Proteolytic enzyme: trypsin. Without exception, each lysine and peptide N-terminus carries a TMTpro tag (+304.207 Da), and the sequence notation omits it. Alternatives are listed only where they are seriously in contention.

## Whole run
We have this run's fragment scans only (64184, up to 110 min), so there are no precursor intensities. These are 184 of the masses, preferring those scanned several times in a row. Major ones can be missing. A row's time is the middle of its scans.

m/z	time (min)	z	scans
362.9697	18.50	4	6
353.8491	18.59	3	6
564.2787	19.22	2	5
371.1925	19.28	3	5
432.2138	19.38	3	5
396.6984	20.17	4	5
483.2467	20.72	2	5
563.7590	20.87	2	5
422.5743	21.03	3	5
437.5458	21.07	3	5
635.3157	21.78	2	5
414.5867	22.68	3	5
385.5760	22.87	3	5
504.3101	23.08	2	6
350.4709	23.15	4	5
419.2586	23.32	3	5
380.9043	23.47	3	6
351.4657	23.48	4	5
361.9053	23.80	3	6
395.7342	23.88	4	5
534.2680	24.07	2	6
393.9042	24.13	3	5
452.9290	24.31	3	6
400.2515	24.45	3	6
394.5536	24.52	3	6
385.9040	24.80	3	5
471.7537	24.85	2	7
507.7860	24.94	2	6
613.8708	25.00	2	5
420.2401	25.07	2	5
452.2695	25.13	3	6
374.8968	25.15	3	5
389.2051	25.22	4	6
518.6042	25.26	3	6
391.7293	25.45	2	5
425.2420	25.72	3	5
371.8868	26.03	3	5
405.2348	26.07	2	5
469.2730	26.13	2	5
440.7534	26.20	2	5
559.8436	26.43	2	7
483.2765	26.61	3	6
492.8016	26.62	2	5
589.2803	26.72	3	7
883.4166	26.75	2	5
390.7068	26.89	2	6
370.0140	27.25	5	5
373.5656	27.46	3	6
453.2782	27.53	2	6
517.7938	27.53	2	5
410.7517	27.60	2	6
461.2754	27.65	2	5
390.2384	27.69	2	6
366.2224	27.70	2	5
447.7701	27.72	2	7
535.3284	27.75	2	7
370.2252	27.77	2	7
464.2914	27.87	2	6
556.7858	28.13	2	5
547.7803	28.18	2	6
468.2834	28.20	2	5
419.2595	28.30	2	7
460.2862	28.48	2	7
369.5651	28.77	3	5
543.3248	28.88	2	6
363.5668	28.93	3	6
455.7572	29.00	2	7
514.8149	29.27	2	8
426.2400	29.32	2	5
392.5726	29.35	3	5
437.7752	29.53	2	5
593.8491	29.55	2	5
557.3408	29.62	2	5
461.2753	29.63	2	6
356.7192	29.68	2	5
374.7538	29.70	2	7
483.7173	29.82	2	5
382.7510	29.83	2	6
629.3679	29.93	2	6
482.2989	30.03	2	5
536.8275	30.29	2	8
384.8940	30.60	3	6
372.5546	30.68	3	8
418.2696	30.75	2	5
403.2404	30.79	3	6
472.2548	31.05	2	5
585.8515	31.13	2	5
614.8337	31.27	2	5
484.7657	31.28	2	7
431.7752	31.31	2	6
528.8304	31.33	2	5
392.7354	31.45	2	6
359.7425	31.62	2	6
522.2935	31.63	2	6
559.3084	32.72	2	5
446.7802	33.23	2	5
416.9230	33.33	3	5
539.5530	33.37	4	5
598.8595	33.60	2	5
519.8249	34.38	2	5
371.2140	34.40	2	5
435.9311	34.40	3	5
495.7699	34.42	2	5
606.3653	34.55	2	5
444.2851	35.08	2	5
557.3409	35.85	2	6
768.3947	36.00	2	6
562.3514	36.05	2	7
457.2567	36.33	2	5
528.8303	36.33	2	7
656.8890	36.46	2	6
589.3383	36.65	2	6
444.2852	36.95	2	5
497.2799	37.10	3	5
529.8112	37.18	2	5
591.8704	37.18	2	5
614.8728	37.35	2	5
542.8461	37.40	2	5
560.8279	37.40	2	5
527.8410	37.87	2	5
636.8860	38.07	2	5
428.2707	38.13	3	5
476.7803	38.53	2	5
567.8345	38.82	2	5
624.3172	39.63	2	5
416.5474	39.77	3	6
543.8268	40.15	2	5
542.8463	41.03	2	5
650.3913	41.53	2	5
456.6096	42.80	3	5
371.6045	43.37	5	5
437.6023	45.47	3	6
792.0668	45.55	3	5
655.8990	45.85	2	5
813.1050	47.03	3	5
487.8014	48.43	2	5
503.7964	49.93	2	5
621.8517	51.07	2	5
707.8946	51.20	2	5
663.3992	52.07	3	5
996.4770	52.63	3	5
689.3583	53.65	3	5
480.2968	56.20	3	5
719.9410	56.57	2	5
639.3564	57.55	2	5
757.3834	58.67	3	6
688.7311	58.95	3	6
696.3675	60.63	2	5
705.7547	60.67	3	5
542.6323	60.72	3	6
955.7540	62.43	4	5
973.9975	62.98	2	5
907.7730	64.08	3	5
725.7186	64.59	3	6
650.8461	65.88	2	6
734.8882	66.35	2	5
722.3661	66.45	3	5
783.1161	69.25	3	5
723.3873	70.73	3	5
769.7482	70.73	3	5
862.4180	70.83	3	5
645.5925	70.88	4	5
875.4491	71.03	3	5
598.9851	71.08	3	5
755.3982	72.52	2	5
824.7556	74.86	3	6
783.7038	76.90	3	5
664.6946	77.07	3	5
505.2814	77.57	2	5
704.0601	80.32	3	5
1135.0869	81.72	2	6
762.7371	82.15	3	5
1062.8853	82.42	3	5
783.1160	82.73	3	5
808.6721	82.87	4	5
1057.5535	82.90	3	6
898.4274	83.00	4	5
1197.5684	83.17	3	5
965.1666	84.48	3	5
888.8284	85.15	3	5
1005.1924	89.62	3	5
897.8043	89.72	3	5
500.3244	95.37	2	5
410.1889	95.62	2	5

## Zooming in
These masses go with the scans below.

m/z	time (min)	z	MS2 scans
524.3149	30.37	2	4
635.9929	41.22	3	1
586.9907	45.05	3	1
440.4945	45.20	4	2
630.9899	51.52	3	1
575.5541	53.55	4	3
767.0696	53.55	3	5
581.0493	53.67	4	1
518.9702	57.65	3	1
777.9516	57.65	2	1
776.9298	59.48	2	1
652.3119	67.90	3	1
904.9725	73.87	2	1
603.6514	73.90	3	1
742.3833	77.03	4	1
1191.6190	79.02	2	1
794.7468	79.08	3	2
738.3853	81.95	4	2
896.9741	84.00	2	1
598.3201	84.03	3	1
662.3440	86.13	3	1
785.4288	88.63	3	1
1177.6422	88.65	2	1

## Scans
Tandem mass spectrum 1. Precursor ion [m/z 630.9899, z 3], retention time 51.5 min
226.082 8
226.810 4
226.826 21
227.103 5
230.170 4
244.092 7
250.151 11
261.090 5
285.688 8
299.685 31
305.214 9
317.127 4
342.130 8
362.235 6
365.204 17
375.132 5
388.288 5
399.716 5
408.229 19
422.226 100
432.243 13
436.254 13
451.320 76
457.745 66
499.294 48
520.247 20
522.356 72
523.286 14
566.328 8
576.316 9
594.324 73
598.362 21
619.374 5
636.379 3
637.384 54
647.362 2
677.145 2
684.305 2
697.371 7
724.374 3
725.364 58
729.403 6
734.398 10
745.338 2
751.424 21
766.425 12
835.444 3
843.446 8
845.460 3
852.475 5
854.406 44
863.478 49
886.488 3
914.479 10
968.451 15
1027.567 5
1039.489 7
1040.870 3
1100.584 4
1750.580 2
Putative peptide: MSAMENATNN[Deamidated]AK, probability 98%
Fragment ions: int EN-H2O (226.082) | int EN (244.092) | int ME (261.090) | cleaved tag (305.214) | int MEN (375.132) | b1 (436.254) | y1 (451.320) | y2 (522.356) | b2 (523.286) | a3 (566.328) | b3-H2O (576.316) | b3 (594.324) | y3-H2O (619.374) | y3 (637.384) | a4 (697.371) | b4 (725.364) | y4-NH3 (734.398) | y4 (751.424) | y5-NH3 (835.444) | y5 (852.475) | b5 (854.406) | b6 (968.451) | b7 (1039.489)

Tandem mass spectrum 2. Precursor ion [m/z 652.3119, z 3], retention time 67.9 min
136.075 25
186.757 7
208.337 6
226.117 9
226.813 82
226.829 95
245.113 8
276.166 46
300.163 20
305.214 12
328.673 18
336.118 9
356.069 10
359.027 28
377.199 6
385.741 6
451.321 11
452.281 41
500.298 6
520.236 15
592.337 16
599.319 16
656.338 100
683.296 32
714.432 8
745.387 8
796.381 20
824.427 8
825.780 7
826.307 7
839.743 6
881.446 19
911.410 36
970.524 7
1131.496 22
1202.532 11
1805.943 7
Putative peptide: FM[Oxidation]GPAGYDLYEDTR, probability 99%
Fragment ions: imm. Y (136.075) | int GPA (226.117) | y2 (276.166) | cleaved tag (305.214) | int GYD (336.118) | b1 (452.281) | y4 (520.236) | b3-CH4SO (592.337) | b2 (599.319) | b3 (656.338) | y5 (683.296) | y6 (796.381) | b5 (824.427) | b6 (881.446) | y7 (911.410) | y9 (1131.496) | y10 (1202.532)

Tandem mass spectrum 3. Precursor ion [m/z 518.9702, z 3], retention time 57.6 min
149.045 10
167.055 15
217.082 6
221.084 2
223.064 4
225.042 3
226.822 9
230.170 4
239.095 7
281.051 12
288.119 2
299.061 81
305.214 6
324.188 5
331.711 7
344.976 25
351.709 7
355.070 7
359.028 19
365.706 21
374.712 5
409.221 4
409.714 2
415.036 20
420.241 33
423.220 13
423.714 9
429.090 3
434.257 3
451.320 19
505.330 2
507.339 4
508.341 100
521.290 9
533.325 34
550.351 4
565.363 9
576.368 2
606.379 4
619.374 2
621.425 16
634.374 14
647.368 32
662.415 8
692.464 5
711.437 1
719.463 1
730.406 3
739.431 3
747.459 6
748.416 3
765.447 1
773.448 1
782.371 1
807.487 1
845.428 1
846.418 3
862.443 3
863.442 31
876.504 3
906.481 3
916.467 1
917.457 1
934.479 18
Putative peptide: DLNTDALGK, probability 99%
Fragment ions: int TD (217.082) | int TDA (288.119) | cleaved tag (305.214) | b1 (420.241) | y1 (451.320) | a2 (505.330) | y2 (508.341) | b2 (533.325) | a3 (619.374) | y3 (621.425) | b3 (647.368) | y4 (692.464) | b4-H2O (730.406) | b4 (748.416) | y5 (807.487) | b5-H2O (845.428) | b5-NH3 (846.418) | b5 (863.442) | a6 (906.481) | b6-H2O (916.467) | b6-NH3 (917.457) | b6 (934.479)

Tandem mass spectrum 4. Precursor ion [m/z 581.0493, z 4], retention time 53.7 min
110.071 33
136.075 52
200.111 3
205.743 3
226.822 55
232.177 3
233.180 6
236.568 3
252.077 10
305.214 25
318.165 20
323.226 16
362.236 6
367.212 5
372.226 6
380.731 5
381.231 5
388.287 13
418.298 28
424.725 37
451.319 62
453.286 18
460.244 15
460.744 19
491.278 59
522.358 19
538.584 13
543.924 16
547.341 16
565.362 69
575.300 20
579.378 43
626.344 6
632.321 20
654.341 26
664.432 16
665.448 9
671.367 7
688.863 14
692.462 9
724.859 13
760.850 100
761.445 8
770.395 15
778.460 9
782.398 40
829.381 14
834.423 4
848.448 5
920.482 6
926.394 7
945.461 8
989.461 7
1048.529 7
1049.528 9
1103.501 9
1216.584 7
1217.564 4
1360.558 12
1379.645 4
Putative peptide: GEYQYLNPNDHVNK plus a sodium ion in place of a proton (+21.982 Da), site not determined, probability 90%
Fragment ions: imm. H (110.071) | imm. Y (136.075) | cleaved tag (305.214) | b1 (362.236) | y1 (451.319) | y5-H2O 2+ (460.744) | b2 (491.278) | y2 (565.362) | y7 2+ (575.300) | a3 (626.344) | y8 2+ (632.321) | b3 (654.341) | y3 (664.432) | y9 2+ (688.863) | y10 2+ (770.395) | b4 (782.398) | b11 2+ (829.381) | y11 2+ (834.423) | y5-H2O (920.482) | b5 (945.461)

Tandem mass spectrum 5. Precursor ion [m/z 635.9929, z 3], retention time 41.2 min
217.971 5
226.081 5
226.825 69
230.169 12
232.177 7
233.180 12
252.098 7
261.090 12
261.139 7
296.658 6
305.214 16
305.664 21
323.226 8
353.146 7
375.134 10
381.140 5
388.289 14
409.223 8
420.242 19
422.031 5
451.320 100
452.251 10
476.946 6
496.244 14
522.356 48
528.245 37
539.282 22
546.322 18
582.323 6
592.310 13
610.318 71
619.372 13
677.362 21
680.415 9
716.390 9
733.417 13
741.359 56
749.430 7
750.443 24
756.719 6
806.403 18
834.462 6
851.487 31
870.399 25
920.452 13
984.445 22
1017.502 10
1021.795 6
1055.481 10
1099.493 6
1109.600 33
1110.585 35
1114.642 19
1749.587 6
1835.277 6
Putative peptide: M[Oxidation]SAMENATNNAK, probability 99%
Fragment ions: int ME (261.090) | cleaved tag (305.214) | int MEN (375.134) | y1 (451.320) | b1 (452.251) | y2 (522.356) | b2 (539.282) | b3-CH4SO (546.322) | a3 (582.323) | b3-H2O (592.310) | b3 (610.318) | y3-NH3 (619.372) | b4-CH4SO (677.362) | y4-NH3 (733.417) | b4 (741.359) | y4 (750.443) | b5-CH4SO (806.403) | y5-NH3 (834.462) | y5 (851.487) | b5 (870.399) | b6-CH4SO (920.452) | b6 (984.445) | b7 (1055.481)

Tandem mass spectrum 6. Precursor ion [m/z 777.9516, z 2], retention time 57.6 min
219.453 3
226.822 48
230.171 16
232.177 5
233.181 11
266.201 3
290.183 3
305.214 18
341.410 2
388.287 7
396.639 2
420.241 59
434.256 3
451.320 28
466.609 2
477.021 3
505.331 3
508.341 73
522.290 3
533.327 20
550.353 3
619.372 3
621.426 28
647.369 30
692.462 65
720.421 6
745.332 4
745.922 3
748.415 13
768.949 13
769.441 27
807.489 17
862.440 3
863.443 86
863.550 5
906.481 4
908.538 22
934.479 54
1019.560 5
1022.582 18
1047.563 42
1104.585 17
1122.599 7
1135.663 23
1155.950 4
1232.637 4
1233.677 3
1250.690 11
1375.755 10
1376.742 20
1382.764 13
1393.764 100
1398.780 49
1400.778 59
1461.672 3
Same neutral mass as scan 3, in a different charge state and at about the same time. Recurring here: scan 3's b4, b5, b6, y1, y2, y3, y4 and y5.
Putative peptide: DLNTDALGK, probability 99%
Fragment ions: cleaved tag (305.214) | b1 (420.241) | y1 (451.320) | a2 (505.331) | y2 (508.341) | b2 (533.327) | a3 (619.372) | y3 (621.426) | b3 (647.369) | y4 (692.462) | a4 (720.421) | b4 (748.415) | p-H2O 2+ (768.949) | p-NH3 2+ (769.441) | y5 (807.489) | b5 (863.443) | a6 (906.481) | y6 (908.538) | b6 (934.479) | y7 (1022.582) | b7 (1047.563) | b8 (1104.585) | y8 (1135.663)

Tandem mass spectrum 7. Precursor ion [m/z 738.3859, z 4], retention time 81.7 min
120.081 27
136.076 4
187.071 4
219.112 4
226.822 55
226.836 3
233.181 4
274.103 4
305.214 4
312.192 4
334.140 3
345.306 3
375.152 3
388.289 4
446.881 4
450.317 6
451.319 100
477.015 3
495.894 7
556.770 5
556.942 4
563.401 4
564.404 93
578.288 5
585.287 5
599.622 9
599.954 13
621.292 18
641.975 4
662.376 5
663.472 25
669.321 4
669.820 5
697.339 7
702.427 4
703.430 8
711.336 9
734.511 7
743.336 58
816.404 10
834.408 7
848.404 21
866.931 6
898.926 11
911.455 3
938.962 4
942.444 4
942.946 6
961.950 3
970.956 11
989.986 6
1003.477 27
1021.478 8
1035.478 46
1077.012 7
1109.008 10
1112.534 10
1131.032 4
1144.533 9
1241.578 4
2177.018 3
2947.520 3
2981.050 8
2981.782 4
Putative peptide: EMFREDEPM[Oxidation]PLTSGEFAVLK, probability 99%
Fragment ions: imm. F (120.081) | int GE (187.071) | int FA (219.112) | int SGE (274.103) | cleaved tag (305.214) | int PLT (312.192) | int GEF (334.140) | int TSGE (375.152) | y1 (451.319) | b6 2+ (556.770) | y2 (564.404) | int PLTSGE (585.287) | b7 2+ (621.292) | y3 (663.472) | b8 2+ (669.820) | y4 (734.511) | b9 2+ (743.336) | b11 2+ (848.404) | b12 2+ (898.926) | b13 2+ (942.444) | b13 2+ iso1 (942.946) | b14-H2O 2+ (961.950) | b14 2+ (970.956) | b15 2+ (1035.478) | b16 2+ (1109.008) | b6 (1112.534) | b17 2+ (1144.533) | b7 (1241.578)

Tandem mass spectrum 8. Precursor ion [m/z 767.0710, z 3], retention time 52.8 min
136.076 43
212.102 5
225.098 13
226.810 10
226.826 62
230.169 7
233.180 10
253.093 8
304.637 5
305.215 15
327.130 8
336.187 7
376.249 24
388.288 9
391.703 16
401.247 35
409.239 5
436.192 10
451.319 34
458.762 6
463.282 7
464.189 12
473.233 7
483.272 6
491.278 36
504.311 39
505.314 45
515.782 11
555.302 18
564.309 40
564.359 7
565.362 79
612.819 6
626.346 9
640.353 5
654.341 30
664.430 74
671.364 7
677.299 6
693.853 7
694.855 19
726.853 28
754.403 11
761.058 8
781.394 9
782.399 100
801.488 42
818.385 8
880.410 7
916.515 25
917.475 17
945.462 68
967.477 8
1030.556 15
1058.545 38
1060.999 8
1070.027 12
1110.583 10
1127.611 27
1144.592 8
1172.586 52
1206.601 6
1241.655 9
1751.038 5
Compared with scan 4, the neutral mass is about 21.98 Da lighter. Recurring here: scan 4's b2, b3, b4, b5, y1, y2 and y3. Moved by the same mass, divided by the ion's charge: scan 4's b11 2+ to 818.385, y7 2+ to 564.309.
Putative peptide: GEYQYLNPNDHVNK, probability 99%
Fragment ions: imm. Y (136.076) | int NP (212.102) | int DH-CO (225.098) | int DH (253.093) | cleaved tag (305.215) | int PND (327.130) | y4 2+ (401.247) | y1 (451.319) | y5 2+ (458.762) | a2 (463.282) | int PNDH (464.189) | b2 (491.278) | y6 2+ (515.782) | y7-H2O 2+ (555.302) | y7 2+ (564.309) | y2 (565.362) | y8-NH3 2+ (612.819) | a3 (626.346) | b3 (654.341) | y3 (664.430) | int PNDHVN (677.299) | a4 (754.403) | p-H2O 3+ (761.058) | b4 (782.399) | y4 (801.488) | b11 2+ (818.385) | y5 (916.515) | b5 (945.462) | y6 (1030.556) | b6 (1058.545) | y7-NH3 (1110.583) | y7 (1127.611) | a7 (1144.592) | b7 (1172.586) | y8 (1241.655)

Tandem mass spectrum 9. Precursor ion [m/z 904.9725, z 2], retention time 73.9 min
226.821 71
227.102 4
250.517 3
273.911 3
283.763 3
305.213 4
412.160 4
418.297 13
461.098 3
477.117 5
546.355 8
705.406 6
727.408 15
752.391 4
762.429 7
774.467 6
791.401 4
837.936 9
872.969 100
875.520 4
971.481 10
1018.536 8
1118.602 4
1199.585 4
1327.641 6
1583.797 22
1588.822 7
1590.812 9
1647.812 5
Putative peptide: LQIDEDLM[Oxidation]GELGR, probability 90%
Fragment ions: cleaved tag (305.213) | b1 (418.297) | b2 (546.355) | y7-CH4SO (727.408) | b4 (774.467) | y7 (791.401) | p-CH4SO 2+ (872.969) | y9-CH4SO (971.481) | b6 (1018.536) | y11-CH4SO (1199.585) | y12-CH4SO (1327.641)

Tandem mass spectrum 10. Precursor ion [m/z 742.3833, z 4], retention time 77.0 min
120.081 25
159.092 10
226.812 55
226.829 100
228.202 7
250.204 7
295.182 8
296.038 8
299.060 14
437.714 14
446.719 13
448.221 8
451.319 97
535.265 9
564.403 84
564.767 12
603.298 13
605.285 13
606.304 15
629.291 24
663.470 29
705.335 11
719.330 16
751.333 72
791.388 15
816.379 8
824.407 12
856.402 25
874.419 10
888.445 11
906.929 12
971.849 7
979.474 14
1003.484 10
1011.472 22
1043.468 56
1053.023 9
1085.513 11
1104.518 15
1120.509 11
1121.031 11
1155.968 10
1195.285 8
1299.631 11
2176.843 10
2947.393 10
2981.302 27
Compared with scan 7, this peptide measures about 15.99 Da heavier. Shared peaks include scan 7's y1, y2 and y3. Shifted by that mass, divided by the ion's charge: scan 7's b6 2+ to 564.767, b7 2+ to 629.291, b9 2+ to 751.333, b11 2+ to 856.402, b12 2+ to 906.929.
Putative peptide: EM[Oxidation]FREDEPM[Oxidation]PLTSGEFAVLK, probability 90%
Fragment ions: imm. F (120.081) | y1 (451.319) | y2 (564.403) | b6 2+ (564.767) | b7 2+ (629.291) | y3 (663.470) | b9 2+ (751.333) | b11 2+ (856.402) | b12 2+ (906.929) | b15 2+ (1043.468)

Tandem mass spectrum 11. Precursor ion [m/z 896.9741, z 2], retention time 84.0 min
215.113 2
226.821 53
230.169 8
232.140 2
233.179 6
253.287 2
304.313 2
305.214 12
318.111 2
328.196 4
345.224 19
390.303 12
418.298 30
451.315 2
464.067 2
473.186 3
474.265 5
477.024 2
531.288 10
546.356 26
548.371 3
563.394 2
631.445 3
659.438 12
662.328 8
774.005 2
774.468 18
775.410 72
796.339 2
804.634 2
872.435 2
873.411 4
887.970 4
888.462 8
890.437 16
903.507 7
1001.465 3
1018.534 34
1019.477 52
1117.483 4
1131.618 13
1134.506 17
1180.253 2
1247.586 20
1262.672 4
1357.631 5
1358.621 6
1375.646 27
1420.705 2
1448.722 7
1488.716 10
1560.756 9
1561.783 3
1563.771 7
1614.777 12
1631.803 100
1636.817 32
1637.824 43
Against scan 9, the neutral mass is about 16.00 Da lighter. Recurring here: scan 9's b1, b2, b4 and b6. Moved by the same mass: scan 9's y7 to 775.410.
Putative peptide: LQIDEDLMGELGR, probability 99%
Fragment ions: y2-NH3 (215.113) | y2 (232.140) | cleaved tag (305.214) | int MGE (318.111) | y3-NH3 (328.196) | y3 (345.224) | a1 (390.303) | b1 (418.298) | int IDED (473.186) | y4 (474.265) | y5 (531.288) | b2 (546.356) | a3 (631.445) | b3 (659.438) | y6 (662.328) | b4 (774.468) | y7 (775.410) | y8-H2O (872.435) | y8-NH3 (873.411) | p-H2O 2+ (887.970) | p-NH3 2+ (888.462) | y8 (890.437) | b5 (903.507) | y9-H2O (1001.465) | b6 (1018.534) | y9 (1019.477) | y10-NH3 (1117.483) | b7 (1131.618) | y10 (1134.506) | y11 (1247.586) | y12-H2O (1357.631) | y12-NH3 (1358.621) | y12 (1375.646) | b10 (1448.722)

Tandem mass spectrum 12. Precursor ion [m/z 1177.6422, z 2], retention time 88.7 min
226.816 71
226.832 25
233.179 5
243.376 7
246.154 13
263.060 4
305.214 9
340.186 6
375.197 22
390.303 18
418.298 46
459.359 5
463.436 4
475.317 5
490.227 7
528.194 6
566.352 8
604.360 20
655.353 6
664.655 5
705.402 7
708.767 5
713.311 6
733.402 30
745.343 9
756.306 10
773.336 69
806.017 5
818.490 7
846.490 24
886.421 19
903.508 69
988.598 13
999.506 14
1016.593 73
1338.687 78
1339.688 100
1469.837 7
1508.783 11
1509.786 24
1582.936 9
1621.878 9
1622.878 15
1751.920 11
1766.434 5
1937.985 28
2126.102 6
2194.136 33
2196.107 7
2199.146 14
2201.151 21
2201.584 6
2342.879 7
Putative peptide: IGEELGIPIEIIPGEDEAR, probability 99%
Fragment ions: y2 (246.154) | cleaved tag (305.214) | int PIE (340.186) | y3 (375.197) | a1 (390.303) | b1 (418.298) | b2 (475.317) | y4 (490.227) | int PGEDE (528.194) | int PIEII (566.352) | b3 (604.360) | a4 (705.402) | b4 (733.402) | y7-NH3 (756.306) | y7 (773.336) | a5 (818.490) | b5 (846.490) | y8 (886.421) | b6 (903.508) | a7 (988.598) | y9 (999.506) | b7 (1016.593) | y12 (1338.687) | y12 iso1 (1339.688) | y14 (1508.783) | y15 (1621.878) | y15 iso1 (1622.878)

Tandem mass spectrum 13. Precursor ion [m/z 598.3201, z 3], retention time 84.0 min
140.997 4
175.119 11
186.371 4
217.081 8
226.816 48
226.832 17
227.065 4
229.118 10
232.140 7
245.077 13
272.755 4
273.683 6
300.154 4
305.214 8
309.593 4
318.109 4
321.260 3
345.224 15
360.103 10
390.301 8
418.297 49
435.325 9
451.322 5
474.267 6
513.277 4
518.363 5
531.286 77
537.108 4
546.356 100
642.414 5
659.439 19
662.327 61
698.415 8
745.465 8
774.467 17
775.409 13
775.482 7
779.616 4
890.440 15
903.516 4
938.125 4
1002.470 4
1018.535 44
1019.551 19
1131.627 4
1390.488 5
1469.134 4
The same neutral mass as scan 11, at another charge and at about the same time. Shared peaks include scan 11's b7, y2, y3, y4, y5, y6, y7 and y8.
Putative peptide: LQIDEDLMGELGR, probability 99%
Fragment ions: y1 (175.119) | int DE-CO (217.081) | int DE-H2O (227.065) | int ID (229.118) | y2 (232.140) | int DE (245.077) | int GEL (300.154) | cleaved tag (305.214) | int MGE (318.109) | y3 (345.224) | int DED (360.103) | a1 (390.301) | b1 (418.297) | y4 (474.267) | y5-H2O (513.277) | a2 (518.363) | y5 (531.286) | b2 (546.356) | b3-NH3 (642.414) | b3 (659.439) | y6 (662.327) | b4 (774.467) | y7 (775.409) | y8 (890.440) | b5 (903.516) | b6 (1018.535) | b7 (1131.627)

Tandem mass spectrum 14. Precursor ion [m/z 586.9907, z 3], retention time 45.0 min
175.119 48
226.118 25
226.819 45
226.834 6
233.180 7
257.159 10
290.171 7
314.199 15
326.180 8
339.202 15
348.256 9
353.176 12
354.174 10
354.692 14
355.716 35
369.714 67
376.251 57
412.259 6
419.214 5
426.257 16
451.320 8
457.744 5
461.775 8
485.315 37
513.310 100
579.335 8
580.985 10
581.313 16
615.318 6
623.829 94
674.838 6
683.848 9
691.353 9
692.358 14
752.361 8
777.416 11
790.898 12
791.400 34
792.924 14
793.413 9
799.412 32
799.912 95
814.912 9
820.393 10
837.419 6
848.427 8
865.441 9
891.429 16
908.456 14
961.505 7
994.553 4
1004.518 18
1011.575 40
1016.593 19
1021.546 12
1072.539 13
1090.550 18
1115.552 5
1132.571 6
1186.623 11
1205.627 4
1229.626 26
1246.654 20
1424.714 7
Putative peptide: AHPQLAEEFTRR, probability 99%
Fragment ions: y1 (175.119) | int PQ (226.118) | b2 2+ (257.159) | y4 2+ (290.171) | int PQL (339.202) | a1 (348.256) | y5 2+ (354.692) | b4 2+ (369.714) | b1 (376.251) | y6 2+ (419.214) | b5 2+ (426.257) | b6 2+ (461.775) | a2 (485.315) | b2 (513.310) | y4 (579.335) | p-H2O 3+ (580.985) | p-NH3 3+ (581.313) | y10-NH3 2+ (615.318) | y10 2+ (623.829) | y11-NH3 2+ (683.848) | y5-NH3 (691.353) | y11 2+ (692.358) | b11 2+ (792.924) | y6-NH3 (820.393) | y6 (837.419) | y7-NH3 (891.429) | y7 (908.456) | y8-NH3 (1004.518) | y8 (1021.546) | y9-NH3 (1132.571) | y10-NH3 (1229.626) | y10 (1246.654)

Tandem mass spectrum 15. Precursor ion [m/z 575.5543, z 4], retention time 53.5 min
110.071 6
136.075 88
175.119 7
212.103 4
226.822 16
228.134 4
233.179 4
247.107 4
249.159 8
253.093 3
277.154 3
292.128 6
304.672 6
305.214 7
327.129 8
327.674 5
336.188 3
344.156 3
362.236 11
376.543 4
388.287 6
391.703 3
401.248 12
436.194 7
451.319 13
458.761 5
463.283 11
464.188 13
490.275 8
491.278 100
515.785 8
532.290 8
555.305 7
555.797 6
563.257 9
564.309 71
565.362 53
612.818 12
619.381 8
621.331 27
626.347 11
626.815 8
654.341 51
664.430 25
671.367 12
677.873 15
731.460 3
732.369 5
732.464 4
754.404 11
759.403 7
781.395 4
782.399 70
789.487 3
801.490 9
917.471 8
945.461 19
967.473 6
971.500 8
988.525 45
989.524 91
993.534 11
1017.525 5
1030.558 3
The same neutral mass as scan 8, at another charge. The peaks in common include that scan's y2, y3, y4, y4 2+, y5 2+, y6, y6 2+ and y7 2+.
Putative peptide: GEYQYLNPNDHVNK, probability 99%
Fragment ions: imm. H (110.071) | imm. Y (136.075) | int NP (212.103) | int LN (228.134) | int YL-CO (249.159) | int DH (253.093) | int YL (277.154) | int YQ (292.128) | cleaved tag (305.214) | int PND (327.129) | b1 (362.236) | y7 3+ (376.543) | y4 2+ (401.248) | y1 (451.319) | y5 2+ (458.761) | a2 (463.283) | int PNDH (464.188) | b2 (491.278) | y6 2+ (515.785) | y7-H2O 2+ (555.305) | y7-NH3 2+ (555.797) | int PNDHV (563.257) | y7 2+ (564.309) | y2 (565.362) | y8-NH3 2+ (612.818) | y8 2+ (621.331) | a3 (626.347) | b3 (654.341) | y3 (664.430) | y9 2+ (677.873) | a4 (754.404) | y10 2+ (759.403) | b4 (782.399) | y4 (801.490) | a5 (917.471) | b5 (945.461) | y6 (1030.558)

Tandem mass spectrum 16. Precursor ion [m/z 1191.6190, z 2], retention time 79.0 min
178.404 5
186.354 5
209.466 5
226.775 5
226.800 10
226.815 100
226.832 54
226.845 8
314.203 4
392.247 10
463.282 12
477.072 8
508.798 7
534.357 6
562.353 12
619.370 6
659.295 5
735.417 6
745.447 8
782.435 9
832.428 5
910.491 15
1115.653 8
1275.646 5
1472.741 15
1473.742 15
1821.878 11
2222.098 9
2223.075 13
Putative peptide: SAVGYQPTLAEEMGVLQER, probability 90%
Fragment ions: b1 (392.247) | b2 (463.282) | a3 (534.357) | b3 (562.353) | b4 (619.370) | b5 (782.435) | y7 (832.428) | b6 (910.491) | y13 (1472.741) | y13 iso1 (1473.742)

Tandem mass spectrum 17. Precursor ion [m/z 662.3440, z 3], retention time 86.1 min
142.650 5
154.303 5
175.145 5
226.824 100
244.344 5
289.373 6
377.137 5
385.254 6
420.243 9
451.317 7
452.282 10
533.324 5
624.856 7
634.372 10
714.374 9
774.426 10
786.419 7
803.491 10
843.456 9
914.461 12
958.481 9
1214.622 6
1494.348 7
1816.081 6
Putative peptide: FFDAELDEESIRPI, probability 90%
Fragment ions: y3 (385.254) | b1 (452.282) | b3 (714.374) | y7 (843.456) | b5 (914.461) | y8 (958.481)

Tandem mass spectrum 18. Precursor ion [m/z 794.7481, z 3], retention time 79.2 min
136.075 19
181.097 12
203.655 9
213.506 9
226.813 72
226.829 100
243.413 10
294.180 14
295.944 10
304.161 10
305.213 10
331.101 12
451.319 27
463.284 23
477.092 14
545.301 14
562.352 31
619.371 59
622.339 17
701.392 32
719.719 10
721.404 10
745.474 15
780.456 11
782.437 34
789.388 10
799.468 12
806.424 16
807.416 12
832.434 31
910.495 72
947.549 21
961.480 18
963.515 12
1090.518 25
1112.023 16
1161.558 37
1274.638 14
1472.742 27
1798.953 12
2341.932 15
The same neutral mass as scan 16, in a different charge state and at about the same time. Shared peaks include that scan's b2, b3, b4, b5, b6, y7 and y13.
Putative peptide: SAVGYQPTLAEEMGVLQER, probability 99%
Fragment ions: imm. Y (136.075) | y2 (304.161) | cleaved tag (305.213) | b2 (463.284) | y4 (545.301) | b3 (562.352) | b4 (619.371) | y6 (701.392) | b5 (782.437) | y7 (832.434) | b6 (910.495) | y8 (961.480) | y9 (1090.518) | y10 (1161.558) | y11 (1274.638) | y13 (1472.742)

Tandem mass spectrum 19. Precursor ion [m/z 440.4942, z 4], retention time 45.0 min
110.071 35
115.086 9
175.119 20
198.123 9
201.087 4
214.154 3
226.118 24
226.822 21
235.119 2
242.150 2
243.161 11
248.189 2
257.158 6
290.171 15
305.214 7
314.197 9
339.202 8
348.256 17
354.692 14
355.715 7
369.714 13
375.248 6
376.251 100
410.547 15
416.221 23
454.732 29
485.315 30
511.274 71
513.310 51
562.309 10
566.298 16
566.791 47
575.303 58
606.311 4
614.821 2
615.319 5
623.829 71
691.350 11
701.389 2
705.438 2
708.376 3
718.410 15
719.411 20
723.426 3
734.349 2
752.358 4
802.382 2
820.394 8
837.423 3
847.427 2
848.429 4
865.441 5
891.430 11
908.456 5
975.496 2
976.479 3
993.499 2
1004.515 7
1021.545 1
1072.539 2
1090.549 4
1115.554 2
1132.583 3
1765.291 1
Same neutral mass as scan 14, at another charge and at about the same time. The peaks in common include scan 14's b4 2+, y1, y4 2+, y5 2+, y6, y7, y8 and y10 2+.
Putative peptide: AHPQLAEEFTRR, probability 99%
Fragment ions: imm. H (110.071) | y1 (175.119) | int PQ-CO (198.123) | int AE (201.087) | int QL-CO (214.154) | int PQ (226.118) | int HP (235.119) | int QL (242.150) | b2 2+ (257.158) | y4 2+ (290.171) | cleaved tag (305.214) | y2-NH3 (314.197) | int PQL (339.202) | a1 (348.256) | y5 2+ (354.692) | b4 2+ (369.714) | b1 (376.251) | y10 3+ (416.221) | y7 2+ (454.732) | a2 (485.315) | y8 2+ (511.274) | b2 (513.310) | y4-NH3 (562.309) | y9-H2O 2+ (566.298) | y9-NH3 2+ (566.791) | y9 2+ (575.303) | y10-H2O 2+ (614.821) | y10-NH3 2+ (615.319) | y10 2+ (623.829) | y5-NH3 (691.350) | y5 (708.376) | y6-NH3 (820.394) | y6 (837.423) | y7-NH3 (891.430) | y7 (908.456) | y8-NH3 (1004.515) | y8 (1021.545)

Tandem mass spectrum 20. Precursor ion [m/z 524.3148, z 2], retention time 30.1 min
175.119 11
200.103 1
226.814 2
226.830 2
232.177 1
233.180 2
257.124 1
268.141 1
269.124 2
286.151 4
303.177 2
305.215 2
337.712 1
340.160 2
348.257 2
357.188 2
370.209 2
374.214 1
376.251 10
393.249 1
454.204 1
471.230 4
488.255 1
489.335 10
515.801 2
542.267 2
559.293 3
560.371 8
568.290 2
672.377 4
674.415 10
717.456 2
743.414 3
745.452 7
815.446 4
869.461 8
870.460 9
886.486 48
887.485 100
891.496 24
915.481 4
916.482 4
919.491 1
Putative peptide: AIANAQR, probability 99%
Fragment ions: y1 (175.119) | int ANA (257.124) | y2-NH3 (286.151) | y2 (303.177) | cleaved tag (305.215) | a1 (348.257) | y3-NH3 (357.188) | int IANA (370.209) | y3 (374.214) | b1 (376.251) | y4-NH3 (471.230) | y4 (488.255) | b2 (489.335) | p-NH3 2+ (515.801) | y5-NH3 (542.267) | y5 (559.293) | b3 (560.371) | y6 (672.377) | b4 (674.415) | a5 (717.456) | b5 (745.452)

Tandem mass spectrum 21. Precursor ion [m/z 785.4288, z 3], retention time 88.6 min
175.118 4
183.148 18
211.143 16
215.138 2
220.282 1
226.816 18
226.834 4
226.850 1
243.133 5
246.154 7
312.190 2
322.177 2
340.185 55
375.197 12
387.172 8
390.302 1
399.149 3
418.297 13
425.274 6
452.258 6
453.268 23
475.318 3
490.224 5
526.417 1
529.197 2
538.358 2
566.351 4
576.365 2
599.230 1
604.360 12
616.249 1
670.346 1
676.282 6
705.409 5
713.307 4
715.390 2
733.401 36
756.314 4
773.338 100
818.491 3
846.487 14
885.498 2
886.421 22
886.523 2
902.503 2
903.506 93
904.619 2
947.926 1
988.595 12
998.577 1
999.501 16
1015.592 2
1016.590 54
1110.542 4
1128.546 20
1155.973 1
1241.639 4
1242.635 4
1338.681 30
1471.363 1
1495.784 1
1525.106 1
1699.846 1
The same neutral mass as scan 12, in a different charge state and at about the same time. Recurring here: scan 12's b7, y2, y3, y4, y7, y8, y9 and y12.
Putative peptide: IGEELGIPIEIIPGEDEAR, probability 99%
Fragment ions: y1 (175.118) | int IP-CO (183.148) | int IP (211.143) | int EL-CO (215.138) | int EL (243.133) | y2 (246.154) | int PIE-H2O (322.177) | int PIE (340.185) | y3 (375.197) | y7 2+ (387.172) | a1 (390.302) | int PGED (399.149) | b1 (418.297) | int IPIE (453.268) | b2 (475.318) | y4 (490.224) | int PIEII (566.351) | a3 (576.365) | int PGEDEA (599.230) | b3 (604.360) | y6 (676.282) | a4 (705.409) | b4-H2O (715.390) | b4 (733.401) | y7-NH3 (756.314) | y7 (773.338) | a5 (818.491) | b5 (846.487) | b6-H2O (885.498) | y8 (886.421) | b6 (903.506) | a7 (988.595) | b7-H2O (998.577) | y9 (999.501) | b7 (1016.590) | y10-H2O (1110.542) | y10 (1128.546) | y11 (1241.639) | y11 iso1 (1242.635) | y12 (1338.681)

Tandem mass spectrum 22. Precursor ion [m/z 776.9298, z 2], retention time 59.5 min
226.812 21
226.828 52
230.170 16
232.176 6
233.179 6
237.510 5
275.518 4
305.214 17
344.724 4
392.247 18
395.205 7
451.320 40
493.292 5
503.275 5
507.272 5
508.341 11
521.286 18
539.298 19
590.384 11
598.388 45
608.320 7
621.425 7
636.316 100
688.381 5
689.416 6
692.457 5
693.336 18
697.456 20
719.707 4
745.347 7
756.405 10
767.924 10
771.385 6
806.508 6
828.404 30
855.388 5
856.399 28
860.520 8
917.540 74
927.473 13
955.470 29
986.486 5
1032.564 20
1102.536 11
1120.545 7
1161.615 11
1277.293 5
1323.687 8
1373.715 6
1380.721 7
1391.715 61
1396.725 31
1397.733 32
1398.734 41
Putative peptide: SEN[Deamidated]GYVFK, probability 99%
Fragment ions: cleaved tag (305.214) | b1 (392.247) | y1 (451.320) | a2 (493.292) | b2-H2O (503.275) | b2 (521.286) | y2 (598.388) | a3 (608.320) | b3 (636.316) | b4 (693.336) | y3 (697.456) | p-H2O 2+ (767.924) | a5 (828.404) | b5 (856.399) | y4 (860.520) | y5 (917.540) | a6 (927.473) | b6 (955.470) | y6 (1032.564) | b7 (1102.536) | y7 (1161.615)

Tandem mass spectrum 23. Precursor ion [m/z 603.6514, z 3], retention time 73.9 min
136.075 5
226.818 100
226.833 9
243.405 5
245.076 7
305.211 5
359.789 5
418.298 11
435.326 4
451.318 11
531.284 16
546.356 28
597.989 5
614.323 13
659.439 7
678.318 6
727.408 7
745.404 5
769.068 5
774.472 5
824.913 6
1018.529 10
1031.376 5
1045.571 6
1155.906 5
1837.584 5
Same neutral mass as scan 9, in a different charge state and at about the same time. Recurring here: scan 9's b1, b2, b4 and b6.
Putative peptide: LQIDEDLM[Oxidation]GELGR, probability 99%
Fragment ions: cleaved tag (305.211) | b1 (418.298) | y5 (531.284) | b2 (546.356) | y6-CH4SO (614.323) | b3 (659.439) | y6 (678.318) | y7-CH4SO (727.408) | b4 (774.472) | b6 (1018.529)

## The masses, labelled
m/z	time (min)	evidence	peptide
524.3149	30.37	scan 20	AIANAQR
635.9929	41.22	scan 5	M[Oxidation]SAMENATNNAK
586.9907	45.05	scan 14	AHPQLAEEFTRR
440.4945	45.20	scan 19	AHPQLAEEFTRR
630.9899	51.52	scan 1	MSAMENATNN[Deamidated]AK
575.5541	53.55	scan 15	GEYQYLNPNDHVNK
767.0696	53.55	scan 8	GEYQYLNPNDHVNK
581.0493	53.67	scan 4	GEYQYLNPNDHVNK plus a sodium ion in place of a proton (+21.982 Da), site not determined
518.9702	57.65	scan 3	DLNTDALGK
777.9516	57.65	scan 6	DLNTDALGK
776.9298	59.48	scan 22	SEN[Deamidated]GYVFK
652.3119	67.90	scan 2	FM[Oxidation]GPAGYDLYEDTR
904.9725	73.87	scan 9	LQIDEDLM[Oxidation]GELGR
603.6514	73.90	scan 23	LQIDEDLM[Oxidation]GELGR
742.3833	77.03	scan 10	EM[Oxidation]FREDEPM[Oxidation]PLTSGEFAVLK
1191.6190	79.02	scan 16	SAVGYQPTLAEEMGVLQER
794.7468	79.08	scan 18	SAVGYQPTLAEEMGVLQER
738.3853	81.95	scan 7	EMFREDEPM[Oxidation]PLTSGEFAVLK
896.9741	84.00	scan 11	LQIDEDLMGELGR
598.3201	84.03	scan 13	LQIDEDLMGELGR
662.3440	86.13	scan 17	FFDAELDEESIRPI
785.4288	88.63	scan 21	IGEELGIPIEIIPGEDEAR
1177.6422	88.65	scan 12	IGEELGIPIEIIPGEDEAR